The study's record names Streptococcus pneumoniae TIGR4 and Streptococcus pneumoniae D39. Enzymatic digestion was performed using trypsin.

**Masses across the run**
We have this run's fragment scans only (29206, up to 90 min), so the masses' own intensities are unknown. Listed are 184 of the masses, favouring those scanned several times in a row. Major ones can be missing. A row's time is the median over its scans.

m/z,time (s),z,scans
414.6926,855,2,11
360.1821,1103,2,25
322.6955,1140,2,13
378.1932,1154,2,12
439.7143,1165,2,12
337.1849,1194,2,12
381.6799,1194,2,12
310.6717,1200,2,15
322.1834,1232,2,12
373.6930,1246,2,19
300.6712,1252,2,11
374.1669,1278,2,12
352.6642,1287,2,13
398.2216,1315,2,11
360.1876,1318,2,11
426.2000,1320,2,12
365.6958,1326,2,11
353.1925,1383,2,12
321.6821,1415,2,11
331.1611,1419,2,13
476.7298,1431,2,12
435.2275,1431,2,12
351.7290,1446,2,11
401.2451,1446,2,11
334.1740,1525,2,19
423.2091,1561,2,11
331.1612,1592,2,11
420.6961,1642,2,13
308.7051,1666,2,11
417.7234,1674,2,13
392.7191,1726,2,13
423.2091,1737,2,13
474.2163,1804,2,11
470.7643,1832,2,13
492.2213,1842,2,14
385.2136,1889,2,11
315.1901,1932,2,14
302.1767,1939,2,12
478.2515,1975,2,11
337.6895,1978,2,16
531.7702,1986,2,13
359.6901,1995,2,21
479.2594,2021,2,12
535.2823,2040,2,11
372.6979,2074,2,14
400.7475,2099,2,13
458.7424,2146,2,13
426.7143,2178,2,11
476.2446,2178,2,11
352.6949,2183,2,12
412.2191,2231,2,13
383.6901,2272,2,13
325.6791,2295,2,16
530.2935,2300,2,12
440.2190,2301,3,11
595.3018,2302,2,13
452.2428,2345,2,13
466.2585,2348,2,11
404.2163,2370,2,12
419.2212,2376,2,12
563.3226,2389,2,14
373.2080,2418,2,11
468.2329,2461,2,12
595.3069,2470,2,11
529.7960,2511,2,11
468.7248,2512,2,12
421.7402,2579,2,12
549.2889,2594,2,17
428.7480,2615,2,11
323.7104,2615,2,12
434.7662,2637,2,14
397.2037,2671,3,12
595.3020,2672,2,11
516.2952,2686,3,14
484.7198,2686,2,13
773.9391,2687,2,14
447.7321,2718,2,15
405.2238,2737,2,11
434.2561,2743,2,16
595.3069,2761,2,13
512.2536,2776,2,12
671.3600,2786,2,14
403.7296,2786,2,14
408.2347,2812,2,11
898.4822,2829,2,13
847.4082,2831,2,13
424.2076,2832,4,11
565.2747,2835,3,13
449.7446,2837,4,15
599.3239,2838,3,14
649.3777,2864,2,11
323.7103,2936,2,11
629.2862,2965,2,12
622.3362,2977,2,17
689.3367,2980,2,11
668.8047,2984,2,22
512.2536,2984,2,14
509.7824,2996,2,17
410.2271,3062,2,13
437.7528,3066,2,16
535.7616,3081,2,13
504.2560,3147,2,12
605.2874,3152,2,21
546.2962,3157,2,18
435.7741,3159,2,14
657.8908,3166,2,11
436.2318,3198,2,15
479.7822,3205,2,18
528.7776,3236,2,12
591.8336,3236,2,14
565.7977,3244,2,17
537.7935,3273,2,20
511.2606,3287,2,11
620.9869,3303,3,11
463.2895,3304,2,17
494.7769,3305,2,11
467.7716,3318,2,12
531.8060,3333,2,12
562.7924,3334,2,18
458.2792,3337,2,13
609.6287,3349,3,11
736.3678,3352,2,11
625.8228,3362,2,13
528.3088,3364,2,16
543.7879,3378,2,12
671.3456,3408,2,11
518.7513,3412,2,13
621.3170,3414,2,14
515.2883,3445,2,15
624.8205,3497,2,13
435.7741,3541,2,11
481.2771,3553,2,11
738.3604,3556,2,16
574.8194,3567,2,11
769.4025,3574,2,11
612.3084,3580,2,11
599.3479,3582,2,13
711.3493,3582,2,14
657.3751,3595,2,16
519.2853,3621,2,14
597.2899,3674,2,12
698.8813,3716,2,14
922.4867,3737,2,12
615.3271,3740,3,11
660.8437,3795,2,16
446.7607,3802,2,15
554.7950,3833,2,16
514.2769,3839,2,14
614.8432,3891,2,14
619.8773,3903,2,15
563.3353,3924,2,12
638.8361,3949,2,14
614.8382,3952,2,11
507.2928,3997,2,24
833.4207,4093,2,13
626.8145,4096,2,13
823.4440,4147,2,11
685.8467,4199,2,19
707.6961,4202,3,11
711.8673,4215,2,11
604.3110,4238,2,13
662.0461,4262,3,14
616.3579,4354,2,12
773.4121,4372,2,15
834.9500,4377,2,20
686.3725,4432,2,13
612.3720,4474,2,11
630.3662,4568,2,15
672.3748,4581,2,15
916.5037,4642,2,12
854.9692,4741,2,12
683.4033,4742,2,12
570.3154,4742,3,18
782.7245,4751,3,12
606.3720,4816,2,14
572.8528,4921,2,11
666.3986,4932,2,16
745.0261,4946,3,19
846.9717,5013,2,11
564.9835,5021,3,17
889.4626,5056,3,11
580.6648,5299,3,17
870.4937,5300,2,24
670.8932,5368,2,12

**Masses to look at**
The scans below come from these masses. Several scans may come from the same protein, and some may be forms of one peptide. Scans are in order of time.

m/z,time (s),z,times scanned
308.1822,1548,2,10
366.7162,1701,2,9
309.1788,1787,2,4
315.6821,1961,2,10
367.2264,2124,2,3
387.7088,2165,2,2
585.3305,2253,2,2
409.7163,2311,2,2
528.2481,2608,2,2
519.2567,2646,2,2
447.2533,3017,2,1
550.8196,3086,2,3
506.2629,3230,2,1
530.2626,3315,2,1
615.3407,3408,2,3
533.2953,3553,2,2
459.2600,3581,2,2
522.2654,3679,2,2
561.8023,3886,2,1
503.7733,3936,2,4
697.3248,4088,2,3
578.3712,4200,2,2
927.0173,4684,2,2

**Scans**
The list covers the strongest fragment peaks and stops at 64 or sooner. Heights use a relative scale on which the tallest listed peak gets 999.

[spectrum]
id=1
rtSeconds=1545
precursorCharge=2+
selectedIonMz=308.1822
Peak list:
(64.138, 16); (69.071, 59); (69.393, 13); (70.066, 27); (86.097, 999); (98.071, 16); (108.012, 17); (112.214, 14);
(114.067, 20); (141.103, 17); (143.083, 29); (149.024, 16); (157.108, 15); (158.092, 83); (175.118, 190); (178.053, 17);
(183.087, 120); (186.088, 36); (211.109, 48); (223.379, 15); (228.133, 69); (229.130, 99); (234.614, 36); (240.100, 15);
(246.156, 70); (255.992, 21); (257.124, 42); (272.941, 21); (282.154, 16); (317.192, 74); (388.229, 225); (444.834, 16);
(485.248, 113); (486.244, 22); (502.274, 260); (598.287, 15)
Leading candidate: no peptide assigned

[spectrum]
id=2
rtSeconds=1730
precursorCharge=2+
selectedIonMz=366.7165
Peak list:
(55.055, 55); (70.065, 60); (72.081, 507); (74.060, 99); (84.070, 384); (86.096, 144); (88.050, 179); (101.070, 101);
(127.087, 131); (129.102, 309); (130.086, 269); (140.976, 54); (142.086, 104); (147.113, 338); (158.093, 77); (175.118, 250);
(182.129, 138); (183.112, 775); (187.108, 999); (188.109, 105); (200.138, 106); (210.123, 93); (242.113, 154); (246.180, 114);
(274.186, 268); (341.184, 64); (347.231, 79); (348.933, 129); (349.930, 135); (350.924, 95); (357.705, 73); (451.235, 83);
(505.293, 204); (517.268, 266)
Leading candidate: unidentified

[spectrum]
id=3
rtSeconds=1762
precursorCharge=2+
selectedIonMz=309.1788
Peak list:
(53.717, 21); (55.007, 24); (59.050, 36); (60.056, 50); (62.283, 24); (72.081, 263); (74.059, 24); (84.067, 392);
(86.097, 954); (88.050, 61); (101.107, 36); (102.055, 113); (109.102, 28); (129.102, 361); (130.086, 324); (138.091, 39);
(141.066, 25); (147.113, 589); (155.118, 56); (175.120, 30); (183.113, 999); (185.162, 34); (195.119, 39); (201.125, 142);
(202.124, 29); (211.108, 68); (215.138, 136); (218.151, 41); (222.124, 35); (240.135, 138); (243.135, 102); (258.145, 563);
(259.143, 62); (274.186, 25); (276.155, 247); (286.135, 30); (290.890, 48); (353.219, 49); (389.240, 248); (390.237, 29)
Leading candidate: unknown

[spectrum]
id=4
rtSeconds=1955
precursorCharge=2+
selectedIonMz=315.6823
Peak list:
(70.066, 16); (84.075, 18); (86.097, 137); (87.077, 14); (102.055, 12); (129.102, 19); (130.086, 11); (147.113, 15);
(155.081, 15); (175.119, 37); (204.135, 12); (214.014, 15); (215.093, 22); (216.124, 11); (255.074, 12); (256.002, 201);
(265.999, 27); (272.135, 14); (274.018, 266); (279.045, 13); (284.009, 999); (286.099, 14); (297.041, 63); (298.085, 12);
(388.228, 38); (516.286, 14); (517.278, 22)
Leading candidate: unknown

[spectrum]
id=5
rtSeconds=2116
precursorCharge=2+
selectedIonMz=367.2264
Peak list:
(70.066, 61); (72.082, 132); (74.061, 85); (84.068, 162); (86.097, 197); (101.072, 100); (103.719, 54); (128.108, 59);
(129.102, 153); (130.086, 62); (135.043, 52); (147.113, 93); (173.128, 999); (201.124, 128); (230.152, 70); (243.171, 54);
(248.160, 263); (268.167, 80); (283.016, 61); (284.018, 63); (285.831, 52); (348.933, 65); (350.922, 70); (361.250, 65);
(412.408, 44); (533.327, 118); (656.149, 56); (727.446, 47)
Leading candidate: TVATITK (0.55); something unlisted (0.45)
Source protein: Dihydroorotase (pyrC, Q97QN4), if the peptide is right
Peak identities: 173.13 [a2] | 248.16 [y2] | 86.10 [immonium L/I] | 129.10 [y1-H2O] | 72.08 [immonium V] | 201.12 [b2] | 533.33 [y5] | 147.11 [y1] | 74.06 [a1] | 230.15 [y2-H2O] | 361.25 [y3] | 130.09 [y1-NH3]

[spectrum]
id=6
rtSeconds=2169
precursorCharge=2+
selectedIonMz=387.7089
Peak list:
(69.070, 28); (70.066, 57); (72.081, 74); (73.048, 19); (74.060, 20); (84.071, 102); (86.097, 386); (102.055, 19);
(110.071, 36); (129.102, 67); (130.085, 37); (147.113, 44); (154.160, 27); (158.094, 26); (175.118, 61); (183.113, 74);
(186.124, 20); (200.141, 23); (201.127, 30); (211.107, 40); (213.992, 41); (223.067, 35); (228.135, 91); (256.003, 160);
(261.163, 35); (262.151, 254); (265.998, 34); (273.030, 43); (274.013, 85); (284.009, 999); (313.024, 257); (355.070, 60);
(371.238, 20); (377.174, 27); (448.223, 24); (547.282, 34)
Leading candidate: INVADSR (0.99)
Source protein: Small ribosomal subunit protein bS16 (rpsP, Q04LD0)
Peak identities: 86.10 [immonium L/I] | 262.15 [y2] | 228.14 [b2] | 72.08 [immonium V] | 175.12 [y1] | 211.11 [b2-NH3] | 547.28 [y5] | 377.17 [y3] | 158.09 [y1-NH3] | 448.22 [y4] | 200.14 [a2]

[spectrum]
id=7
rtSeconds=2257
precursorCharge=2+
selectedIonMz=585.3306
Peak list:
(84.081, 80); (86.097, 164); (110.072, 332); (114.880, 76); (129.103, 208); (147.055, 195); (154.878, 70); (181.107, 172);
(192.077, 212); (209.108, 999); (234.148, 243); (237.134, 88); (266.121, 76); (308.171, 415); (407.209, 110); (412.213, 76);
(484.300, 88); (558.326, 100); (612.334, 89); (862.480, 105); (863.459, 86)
Leading candidate: AHVHIQHLSK (0.90)
Source protein: Dihydroorotase (pyrC, Q97QN4)
Peak identities: 308.17 [b3] | 110.07 [immonium H] | 234.15 [y2] | 129.10 [y1-H2O] | 181.11 [a2] | 86.10 [immonium L/I] | 862.48 [y7] | 558.33 [b5] | 237.13 [internal-HV] | 84.08 [immonium K-NH3] | 412.21 [b7++]

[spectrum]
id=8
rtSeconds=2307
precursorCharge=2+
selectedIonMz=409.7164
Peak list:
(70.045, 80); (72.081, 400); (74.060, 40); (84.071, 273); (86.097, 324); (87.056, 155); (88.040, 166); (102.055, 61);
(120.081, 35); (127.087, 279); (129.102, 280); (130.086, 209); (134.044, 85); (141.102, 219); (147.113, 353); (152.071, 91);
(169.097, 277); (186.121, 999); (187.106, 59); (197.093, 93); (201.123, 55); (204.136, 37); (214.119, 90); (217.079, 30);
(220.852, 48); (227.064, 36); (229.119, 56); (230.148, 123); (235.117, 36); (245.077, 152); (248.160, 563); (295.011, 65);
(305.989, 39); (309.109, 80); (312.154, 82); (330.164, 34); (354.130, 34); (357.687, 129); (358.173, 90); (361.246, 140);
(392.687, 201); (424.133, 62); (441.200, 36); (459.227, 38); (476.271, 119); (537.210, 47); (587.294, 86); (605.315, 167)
Leading candidate: NVEDITK (0.99)
Source protein: Dihydroorotase (pyrC, Q97QN4)
Peak identities: 186.12 [a2] | 248.16 [y2] | 72.08 [immonium V] | 147.11 [y1] | 86.10 [immonium L/I] | 129.10 [y1-H2O] | 130.09 [y1-NH3] | 605.32 [y5] | 88.04 [immonium D] | 87.06 [a1] | 245.08 [internal-ED] | 361.25 [y3] | 230.15 [y2-H2O] | 476.27 [y4] | 197.09 [b2-NH3] | 214.12 [b2] | 312.15 [internal-DIT-H2O] | 102.06 [immonium E] | 229.12 [internal-VE] | 201.12 [internal-VE-CO] | 74.06 [immonium T] | 227.06 [internal-ED-H2O] | 330.16 [internal-DIT]

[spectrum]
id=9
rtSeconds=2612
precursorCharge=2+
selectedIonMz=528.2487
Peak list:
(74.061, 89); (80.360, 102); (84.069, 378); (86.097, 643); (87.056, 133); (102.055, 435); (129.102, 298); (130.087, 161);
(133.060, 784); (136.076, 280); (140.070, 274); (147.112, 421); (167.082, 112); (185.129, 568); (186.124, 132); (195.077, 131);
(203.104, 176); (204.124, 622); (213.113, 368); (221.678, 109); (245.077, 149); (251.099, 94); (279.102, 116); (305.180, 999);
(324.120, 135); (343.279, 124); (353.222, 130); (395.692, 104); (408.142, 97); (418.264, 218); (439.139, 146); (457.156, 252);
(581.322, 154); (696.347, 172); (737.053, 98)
Leading candidate: ETEDYITGK (0.99)
Source protein: Phosphate import ATP-binding protein PstB 1 (pstB1, P63373)
Peak identities: 305.18 [y3] | 86.10 [immonium L/I] | 102.06 [a1] | 147.11 [y1] | 129.10 [y1-H2O] | 136.08 [immonium Y] | 457.16 [b4-H2O] | 418.26 [y4] | 203.10 [a2] | 696.35 [y6] | 130.09 [y1-NH3] | 581.32 [y5] | 245.08 [internal-ED] | 186.12 [y2-H2O] | 74.06 [immonium T]

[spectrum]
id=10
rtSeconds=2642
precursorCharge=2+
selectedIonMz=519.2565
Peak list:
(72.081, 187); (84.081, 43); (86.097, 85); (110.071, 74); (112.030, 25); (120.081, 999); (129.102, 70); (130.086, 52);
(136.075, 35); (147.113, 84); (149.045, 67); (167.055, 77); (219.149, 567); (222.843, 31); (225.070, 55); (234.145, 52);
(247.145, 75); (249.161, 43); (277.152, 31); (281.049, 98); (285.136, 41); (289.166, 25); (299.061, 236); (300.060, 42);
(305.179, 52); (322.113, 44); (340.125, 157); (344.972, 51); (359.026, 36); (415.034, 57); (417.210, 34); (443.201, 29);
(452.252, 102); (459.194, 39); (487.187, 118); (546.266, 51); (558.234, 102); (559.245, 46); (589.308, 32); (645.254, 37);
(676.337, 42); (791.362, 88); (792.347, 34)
Leading candidate: FVDSHFASK (0.99)
Source protein: Dihydroorotase (pyrC, Q97QN4)
Peak identities: 120.08 [immonium F] | 219.15 [a2] | 72.08 [immonium V] | 340.13 [internal-DSH] | 452.25 [y4] | 791.36 [y7] | 147.11 [y1] | 247.15 [b2] | 110.07 [immonium H] | 129.10 [y1-H2O] | 130.09 [y1-NH3] | 305.18 [y3] | 234.15 [y2] | 322.11 [internal-DSH-H2O] | 84.08 [immonium K-NH3] | 676.34 [y6] | 285.14 [internal-HF] | 589.31 [y5] | 443.20 [internal-SHFA]

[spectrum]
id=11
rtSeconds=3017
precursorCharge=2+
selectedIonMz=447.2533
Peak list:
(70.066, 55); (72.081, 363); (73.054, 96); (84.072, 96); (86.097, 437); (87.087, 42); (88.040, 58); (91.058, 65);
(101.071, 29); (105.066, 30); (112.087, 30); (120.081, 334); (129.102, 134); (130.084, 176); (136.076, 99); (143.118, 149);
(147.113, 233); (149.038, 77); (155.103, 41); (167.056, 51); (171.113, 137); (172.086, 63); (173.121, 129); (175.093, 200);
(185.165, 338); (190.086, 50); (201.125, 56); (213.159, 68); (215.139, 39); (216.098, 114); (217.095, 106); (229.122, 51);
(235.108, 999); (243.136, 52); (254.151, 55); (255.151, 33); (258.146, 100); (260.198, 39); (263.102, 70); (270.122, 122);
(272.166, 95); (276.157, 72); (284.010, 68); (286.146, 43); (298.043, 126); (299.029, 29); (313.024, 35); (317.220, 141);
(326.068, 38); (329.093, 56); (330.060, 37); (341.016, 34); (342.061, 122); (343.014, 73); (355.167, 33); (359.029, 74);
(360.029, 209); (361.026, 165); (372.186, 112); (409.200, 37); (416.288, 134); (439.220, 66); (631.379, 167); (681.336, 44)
Leading candidate: LVELYEK (0.95)
Source protein: Signal recognition particle receptor FtsY (ftsY, A0A0H2ZPS0)
Peak identities: 86.10 [immonium L/I] | 72.08 [immonium V] | 185.17 [a2] | 147.11 [y1] | 129.10 [y1-H2O] | 258.15 [y2-H2O] | 136.08 [immonium Y] | 276.16 [y2] | 213.16 [b2] | 439.22 [y3] | 681.34 [y5]

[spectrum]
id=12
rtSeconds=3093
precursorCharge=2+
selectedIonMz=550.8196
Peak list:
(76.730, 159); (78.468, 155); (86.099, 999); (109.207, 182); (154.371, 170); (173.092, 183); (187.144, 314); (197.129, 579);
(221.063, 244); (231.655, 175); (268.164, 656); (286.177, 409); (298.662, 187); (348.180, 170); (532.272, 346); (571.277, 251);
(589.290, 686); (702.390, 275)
Leading candidate: ITALIGPSGSGK (0.90)
Source protein: Phosphate import ATP-binding protein PstB 1 (pstB1, P63373) (or a close relative)
Peak identities: 86.10 [immonium L/I] | 589.29 [y7] | 268.16 [b3-H2O] | 197.13 [b2-H2O] | 286.18 [b3] | 532.27 [y6] | 187.14 [a2] | 702.39 [y8] | 571.28 [y7-H2O] | 173.09 [internal-TA]

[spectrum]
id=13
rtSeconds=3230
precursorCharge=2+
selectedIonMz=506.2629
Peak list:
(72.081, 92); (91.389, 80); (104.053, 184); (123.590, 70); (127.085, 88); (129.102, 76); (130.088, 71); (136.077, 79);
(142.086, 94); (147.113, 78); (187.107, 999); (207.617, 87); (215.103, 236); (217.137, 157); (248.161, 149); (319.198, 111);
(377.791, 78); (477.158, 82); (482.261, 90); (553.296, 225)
Leading candidate: DVMIAYATK (0.99)
Source protein: Dihydroorotase (pyrC, Q97QN4)
Peak identities: 187.11 [a2] | 215.10 [b2] | 553.30 [y5] | 104.05 [immonium M] | 248.16 [y2] | 319.20 [y3] | 72.08 [immonium V] | 482.26 [y4] | 136.08 [immonium Y] | 147.11 [y1] | 129.10 [y1-H2O] | 130.09 [y1-NH3]

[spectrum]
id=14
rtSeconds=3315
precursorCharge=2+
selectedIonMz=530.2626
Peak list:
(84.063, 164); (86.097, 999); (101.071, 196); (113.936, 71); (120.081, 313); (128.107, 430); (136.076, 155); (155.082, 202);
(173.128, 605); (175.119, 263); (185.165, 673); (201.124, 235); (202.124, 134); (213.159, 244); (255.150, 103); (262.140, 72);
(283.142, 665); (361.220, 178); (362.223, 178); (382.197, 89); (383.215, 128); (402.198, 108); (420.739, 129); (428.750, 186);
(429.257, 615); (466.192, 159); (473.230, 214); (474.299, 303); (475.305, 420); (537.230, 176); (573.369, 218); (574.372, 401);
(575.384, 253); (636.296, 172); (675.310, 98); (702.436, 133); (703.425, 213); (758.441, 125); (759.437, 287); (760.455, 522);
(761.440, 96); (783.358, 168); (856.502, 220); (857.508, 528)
Leading candidate: LVFYAGM(ox)DK (0.98)
Source protein: 3-hydroxyacyl-[acyl-carrier-protein] dehydratase FabZ (fabZ, Q04M51)
Peak identities: 86.10 [immonium L/I] | 185.17 [a2] | 120.08 [immonium F] | 213.16 [b2] | 537.23 [y5] | 636.30 [y6-CH4SO] | 466.19 [y4] | 136.08 [immonium Y] | 402.20 [y4-CH4SO] | 262.14 [y2]

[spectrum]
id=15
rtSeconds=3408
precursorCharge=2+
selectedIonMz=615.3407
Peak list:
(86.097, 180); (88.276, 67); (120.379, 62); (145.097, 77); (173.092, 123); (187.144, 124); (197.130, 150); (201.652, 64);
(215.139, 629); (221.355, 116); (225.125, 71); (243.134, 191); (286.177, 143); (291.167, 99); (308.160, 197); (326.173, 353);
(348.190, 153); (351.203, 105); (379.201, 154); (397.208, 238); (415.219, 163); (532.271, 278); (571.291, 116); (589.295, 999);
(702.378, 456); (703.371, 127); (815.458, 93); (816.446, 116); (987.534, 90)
Relative to scan 12, this peptide measures about 129.04 Da heavier. Shared peaks include that scan's y6, y7 and y8. Moved by the same mass: scan 12's b3 to 415.22 (b4 here).
Leading candidate: EITALIGPSGSGK (0.99)
Source protein: Phosphate import ATP-binding protein PstB 1 (pstB1, P63373)
Peak identities: 589.30 [y7] | 215.14 [a2] | 702.38 [y8] | 326.17 [b3-H2O] | 532.27 [y6] | 397.21 [b4-H2O] | 243.13 [b2] | 86.10 [immonium L/I] | 415.22 [b4] | 348.19 [y4] | 286.18 [internal-ITA] | 173.09 [internal-TA] | 571.29 [y7-H2O] | 291.17 [y3] | 815.46 [y9] | 987.53 [y11] | 145.10 [internal-TA-CO] | 225.13 [b2-H2O]

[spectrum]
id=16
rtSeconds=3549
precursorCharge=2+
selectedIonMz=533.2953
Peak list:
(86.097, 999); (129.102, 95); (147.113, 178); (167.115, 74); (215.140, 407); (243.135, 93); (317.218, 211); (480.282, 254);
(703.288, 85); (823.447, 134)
Leading candidate: IEETLYGLK (0.99)
Source protein: Phosphate import ATP-binding protein PstB 1 (pstB1, P63373)
Peak identities: 86.10 [immonium L/I] | 215.14 [a2] | 480.28 [y4] | 317.22 [y3] | 147.11 [y1] | 823.45 [y7] | 129.10 [y1-H2O] | 243.14 [b2]

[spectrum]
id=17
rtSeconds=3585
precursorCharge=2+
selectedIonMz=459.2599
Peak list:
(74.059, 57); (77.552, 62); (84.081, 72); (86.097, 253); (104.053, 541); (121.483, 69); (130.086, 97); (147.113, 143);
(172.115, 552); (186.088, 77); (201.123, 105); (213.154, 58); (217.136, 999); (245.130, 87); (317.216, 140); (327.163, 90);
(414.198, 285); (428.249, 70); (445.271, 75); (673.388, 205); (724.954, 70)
Leading candidate: MIDIQGIK (0.99)
Source protein: 3-hydroxyacyl-[acyl-carrier-protein] dehydratase FabZ (fabZ, Q04M51)
Peak identities: 217.14 [a2] | 104.05 [immonium M] | 414.20 [internal-DIQG] | 86.10 [immonium L/I] | 673.39 [y6] | 147.11 [y1] | 317.22 [y3] | 130.09 [y1-NH3] | 245.13 [b2] | 186.09 [internal-QG] | 445.27 [y4] | 84.08 [immonium K-NH3] | 428.25 [y4-NH3]

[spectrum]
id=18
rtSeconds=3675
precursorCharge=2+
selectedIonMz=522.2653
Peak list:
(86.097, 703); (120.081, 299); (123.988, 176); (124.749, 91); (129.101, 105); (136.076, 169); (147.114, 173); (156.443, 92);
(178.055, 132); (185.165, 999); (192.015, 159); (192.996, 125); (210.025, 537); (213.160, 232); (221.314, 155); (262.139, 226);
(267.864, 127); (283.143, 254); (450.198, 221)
Compared with scan 14, the neutral mass is about 15.99 Da lighter. Shared peaks include that scan's b2 and y2. Moved by the same mass: scan 14's y4 to 450.20.
Leading candidate: LVFYAGMDK (0.99)
Source protein: 3-hydroxyacyl-[acyl-carrier-protein] dehydratase FabZ (fabZ, Q04M51)
Peak identities: 185.17 [a2] | 86.10 [immonium L/I] | 120.08 [immonium F] | 213.16 [b2] | 262.14 [y2] | 450.20 [y4] | 147.11 [y1] | 136.08 [immonium Y] | 129.10 [y1-H2O]

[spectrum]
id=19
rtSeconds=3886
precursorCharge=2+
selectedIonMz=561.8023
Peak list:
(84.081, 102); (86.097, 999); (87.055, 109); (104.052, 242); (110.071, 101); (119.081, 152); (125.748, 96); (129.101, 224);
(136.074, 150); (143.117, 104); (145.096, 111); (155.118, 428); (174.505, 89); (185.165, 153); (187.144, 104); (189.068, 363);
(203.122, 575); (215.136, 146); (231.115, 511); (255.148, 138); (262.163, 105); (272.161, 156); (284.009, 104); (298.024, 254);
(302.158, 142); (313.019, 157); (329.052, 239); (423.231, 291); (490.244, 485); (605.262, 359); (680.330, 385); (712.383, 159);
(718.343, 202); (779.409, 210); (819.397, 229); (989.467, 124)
Leading candidate: VMLVAADTFR (0.90)
Source protein: Signal recognition particle receptor FtsY (ftsY, A0A0H2ZPS0)
Peak identities: 86.10 [immonium L/I] | 203.12 [a2] | 231.12 [b2] | 680.33 [y6] | 423.23 [y3] | 104.05 [immonium M] | 779.41 [y7]

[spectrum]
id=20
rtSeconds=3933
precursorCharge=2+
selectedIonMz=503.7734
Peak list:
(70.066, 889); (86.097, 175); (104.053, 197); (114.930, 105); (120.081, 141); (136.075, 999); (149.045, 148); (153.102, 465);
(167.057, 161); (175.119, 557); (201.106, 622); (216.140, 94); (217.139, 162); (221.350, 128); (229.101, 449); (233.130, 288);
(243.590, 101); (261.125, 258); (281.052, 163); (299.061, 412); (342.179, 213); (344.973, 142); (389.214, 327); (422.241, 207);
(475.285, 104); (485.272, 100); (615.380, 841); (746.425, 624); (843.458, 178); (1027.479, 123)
Leading candidate: YPMLLVDR (0.99)
Source protein: 3-hydroxyacyl-[acyl-carrier-protein] dehydratase FabZ (fabZ, Q04M51)
Peak identities: 136.08 [immonium Y] | 70.07 [immonium P] | 615.38 [y5] | 746.43 [y6] | 201.11 [internal-PM-CO] | 175.12 [y1] | 229.10 [internal-PM] | 389.21 [y3] | 233.13 [a2] | 261.13 [b2] | 422.24 [y7++] | 104.05 [immonium M] | 86.10 [immonium L/I] | 485.27 [y4-NH3]

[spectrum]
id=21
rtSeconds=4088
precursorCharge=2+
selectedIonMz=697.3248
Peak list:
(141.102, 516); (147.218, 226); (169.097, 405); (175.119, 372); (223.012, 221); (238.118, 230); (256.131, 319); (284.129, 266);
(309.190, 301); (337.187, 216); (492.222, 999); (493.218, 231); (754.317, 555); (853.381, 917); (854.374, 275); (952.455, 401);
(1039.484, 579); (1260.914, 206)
Leading candidate: ADPASVVFDGMER (0.99)
Source protein: Signal recognition particle receptor FtsY (ftsY, A0A0H2ZPS0)
Peak identities: 492.22 [y4] | 853.38 [y7] | 1039.48 [y9] | 754.32 [y6] | 141.10 [internal-PA-CO] | 169.10 [internal-PA] | 952.46 [y8] | 175.12 [y1] | 256.13 [a3]

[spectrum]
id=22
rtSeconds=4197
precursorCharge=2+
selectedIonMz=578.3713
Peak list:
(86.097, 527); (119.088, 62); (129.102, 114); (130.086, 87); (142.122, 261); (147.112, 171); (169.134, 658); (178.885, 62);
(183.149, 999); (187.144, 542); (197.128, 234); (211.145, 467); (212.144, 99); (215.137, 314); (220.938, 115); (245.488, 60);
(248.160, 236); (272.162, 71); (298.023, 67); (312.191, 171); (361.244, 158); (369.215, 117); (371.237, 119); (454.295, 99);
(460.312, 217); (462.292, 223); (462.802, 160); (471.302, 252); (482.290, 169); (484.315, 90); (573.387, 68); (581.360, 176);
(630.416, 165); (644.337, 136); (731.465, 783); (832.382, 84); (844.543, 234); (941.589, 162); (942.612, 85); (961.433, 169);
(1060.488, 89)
Leading candidate: ITPLTGIVLTK (0.99)
Source protein: Signal recognition particle receptor FtsY (ftsY, A0A0H2ZPS0)
Peak identities: 183.15 [internal-PL-CO] | 731.47 [y7] | 187.14 [a2] | 86.10 [immonium L/I] | 211.15 [internal-PL] | 215.14 [b2] | 471.30 [y9++] | 248.16 [y2] | 197.13 [b2-H2O] | 844.54 [y8] | 462.29 [y9-H2O++] | 460.31 [y4] | 581.36 [internal-PLTGIV] | 147.11 [y1] | 312.19 [b3] | 630.42 [y6] | 941.59 [y9] | 361.24 [y3] | 129.10 [y1-H2O] | 130.09 [y1-NH3] | 573.39 [y5]

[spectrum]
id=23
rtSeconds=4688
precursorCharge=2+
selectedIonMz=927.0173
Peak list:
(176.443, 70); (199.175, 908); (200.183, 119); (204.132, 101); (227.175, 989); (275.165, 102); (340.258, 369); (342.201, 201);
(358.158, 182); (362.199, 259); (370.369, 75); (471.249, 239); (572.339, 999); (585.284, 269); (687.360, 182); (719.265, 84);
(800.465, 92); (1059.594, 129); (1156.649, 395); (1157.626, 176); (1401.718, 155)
Leading candidate: IILLDEPTSALDPISAGK (0.90)
Source protein: Phosphate import ATP-binding protein PstB 1 (pstB1, P63373)
Peak identities: 572.34 [y6] | 227.18 [b2] | 340.26 [b3] | 585.28 [internal-PTSALD] | 362.20 [y4] | 471.25 [y10-NH3++] | 342.20 [internal-LLD] | 358.16 [internal-LDE] | 687.36 [y7] | 204.13 [y2] | 800.47 [y8]

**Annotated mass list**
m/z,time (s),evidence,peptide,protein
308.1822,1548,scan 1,unknown,-
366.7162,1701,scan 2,unknown,-
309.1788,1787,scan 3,unknown,-
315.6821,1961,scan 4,unknown,-
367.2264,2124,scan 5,TVATITK (uncertain),"pyrC, if the peptide is right"
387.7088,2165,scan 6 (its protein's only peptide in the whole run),INVADSR,rpsP (rests on one peptide)
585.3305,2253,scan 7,AHVHIQHLSK,pyrC
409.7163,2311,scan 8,NVEDITK,pyrC
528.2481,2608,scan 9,ETEDYITGK,pstB1
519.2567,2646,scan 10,FVDSHFASK,pyrC
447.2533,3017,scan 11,LVELYEK,ftsY
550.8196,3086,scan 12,ITALIGPSGSGK,pstB1 (or a close relative)
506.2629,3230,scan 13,DVMIAYATK,pyrC
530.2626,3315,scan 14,LVFYAGM(ox)DK,fabZ
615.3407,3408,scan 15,EITALIGPSGSGK,pstB1
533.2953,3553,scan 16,IEETLYGLK,pstB1
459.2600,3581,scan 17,MIDIQGIK,fabZ
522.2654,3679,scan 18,LVFYAGMDK,fabZ
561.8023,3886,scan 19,VMLVAADTFR,ftsY
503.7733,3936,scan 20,YPMLLVDR,fabZ
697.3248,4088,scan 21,ADPASVVFDGMER,ftsY
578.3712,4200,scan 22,ITPLTGIVLTK,ftsY
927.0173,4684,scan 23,IILLDEPTSALDPISAGK,pstB1

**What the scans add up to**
- Scans 7, 8, 10 and 13: 4 peptides of Dihydroorotase (pyrC, Q97QN4). These scans cover residues 215-233, 313-319 and 386-394 of its 422 residues. Scan 5 may belong here too.
- Scans 9, 12, 15, 16 and 23: 5 peptides of Phosphate import ATP-binding protein PstB 1 (pstB1, P63373). These scans cover residues 32-44, 169-195 and 242-250 of its 252 residues. 1 of the peptides could also come from a close relative.
- Scans 11, 19, 21 and 22: 4 peptides of Signal recognition particle receptor FtsY (ftsY, A0A0H2ZPS0). These scans cover residues 201-207, 252-261, 286-298 and 365-375 of its 425 residues.
- Scans 14, 17, 18 and 20: 3 peptides of 3-hydroxyacyl-[acyl-carrier-protein] dehydratase FabZ (fabZ, Q04M51). These scans cover residues 1-8, 15-22 and 81-89 of its 140 residues.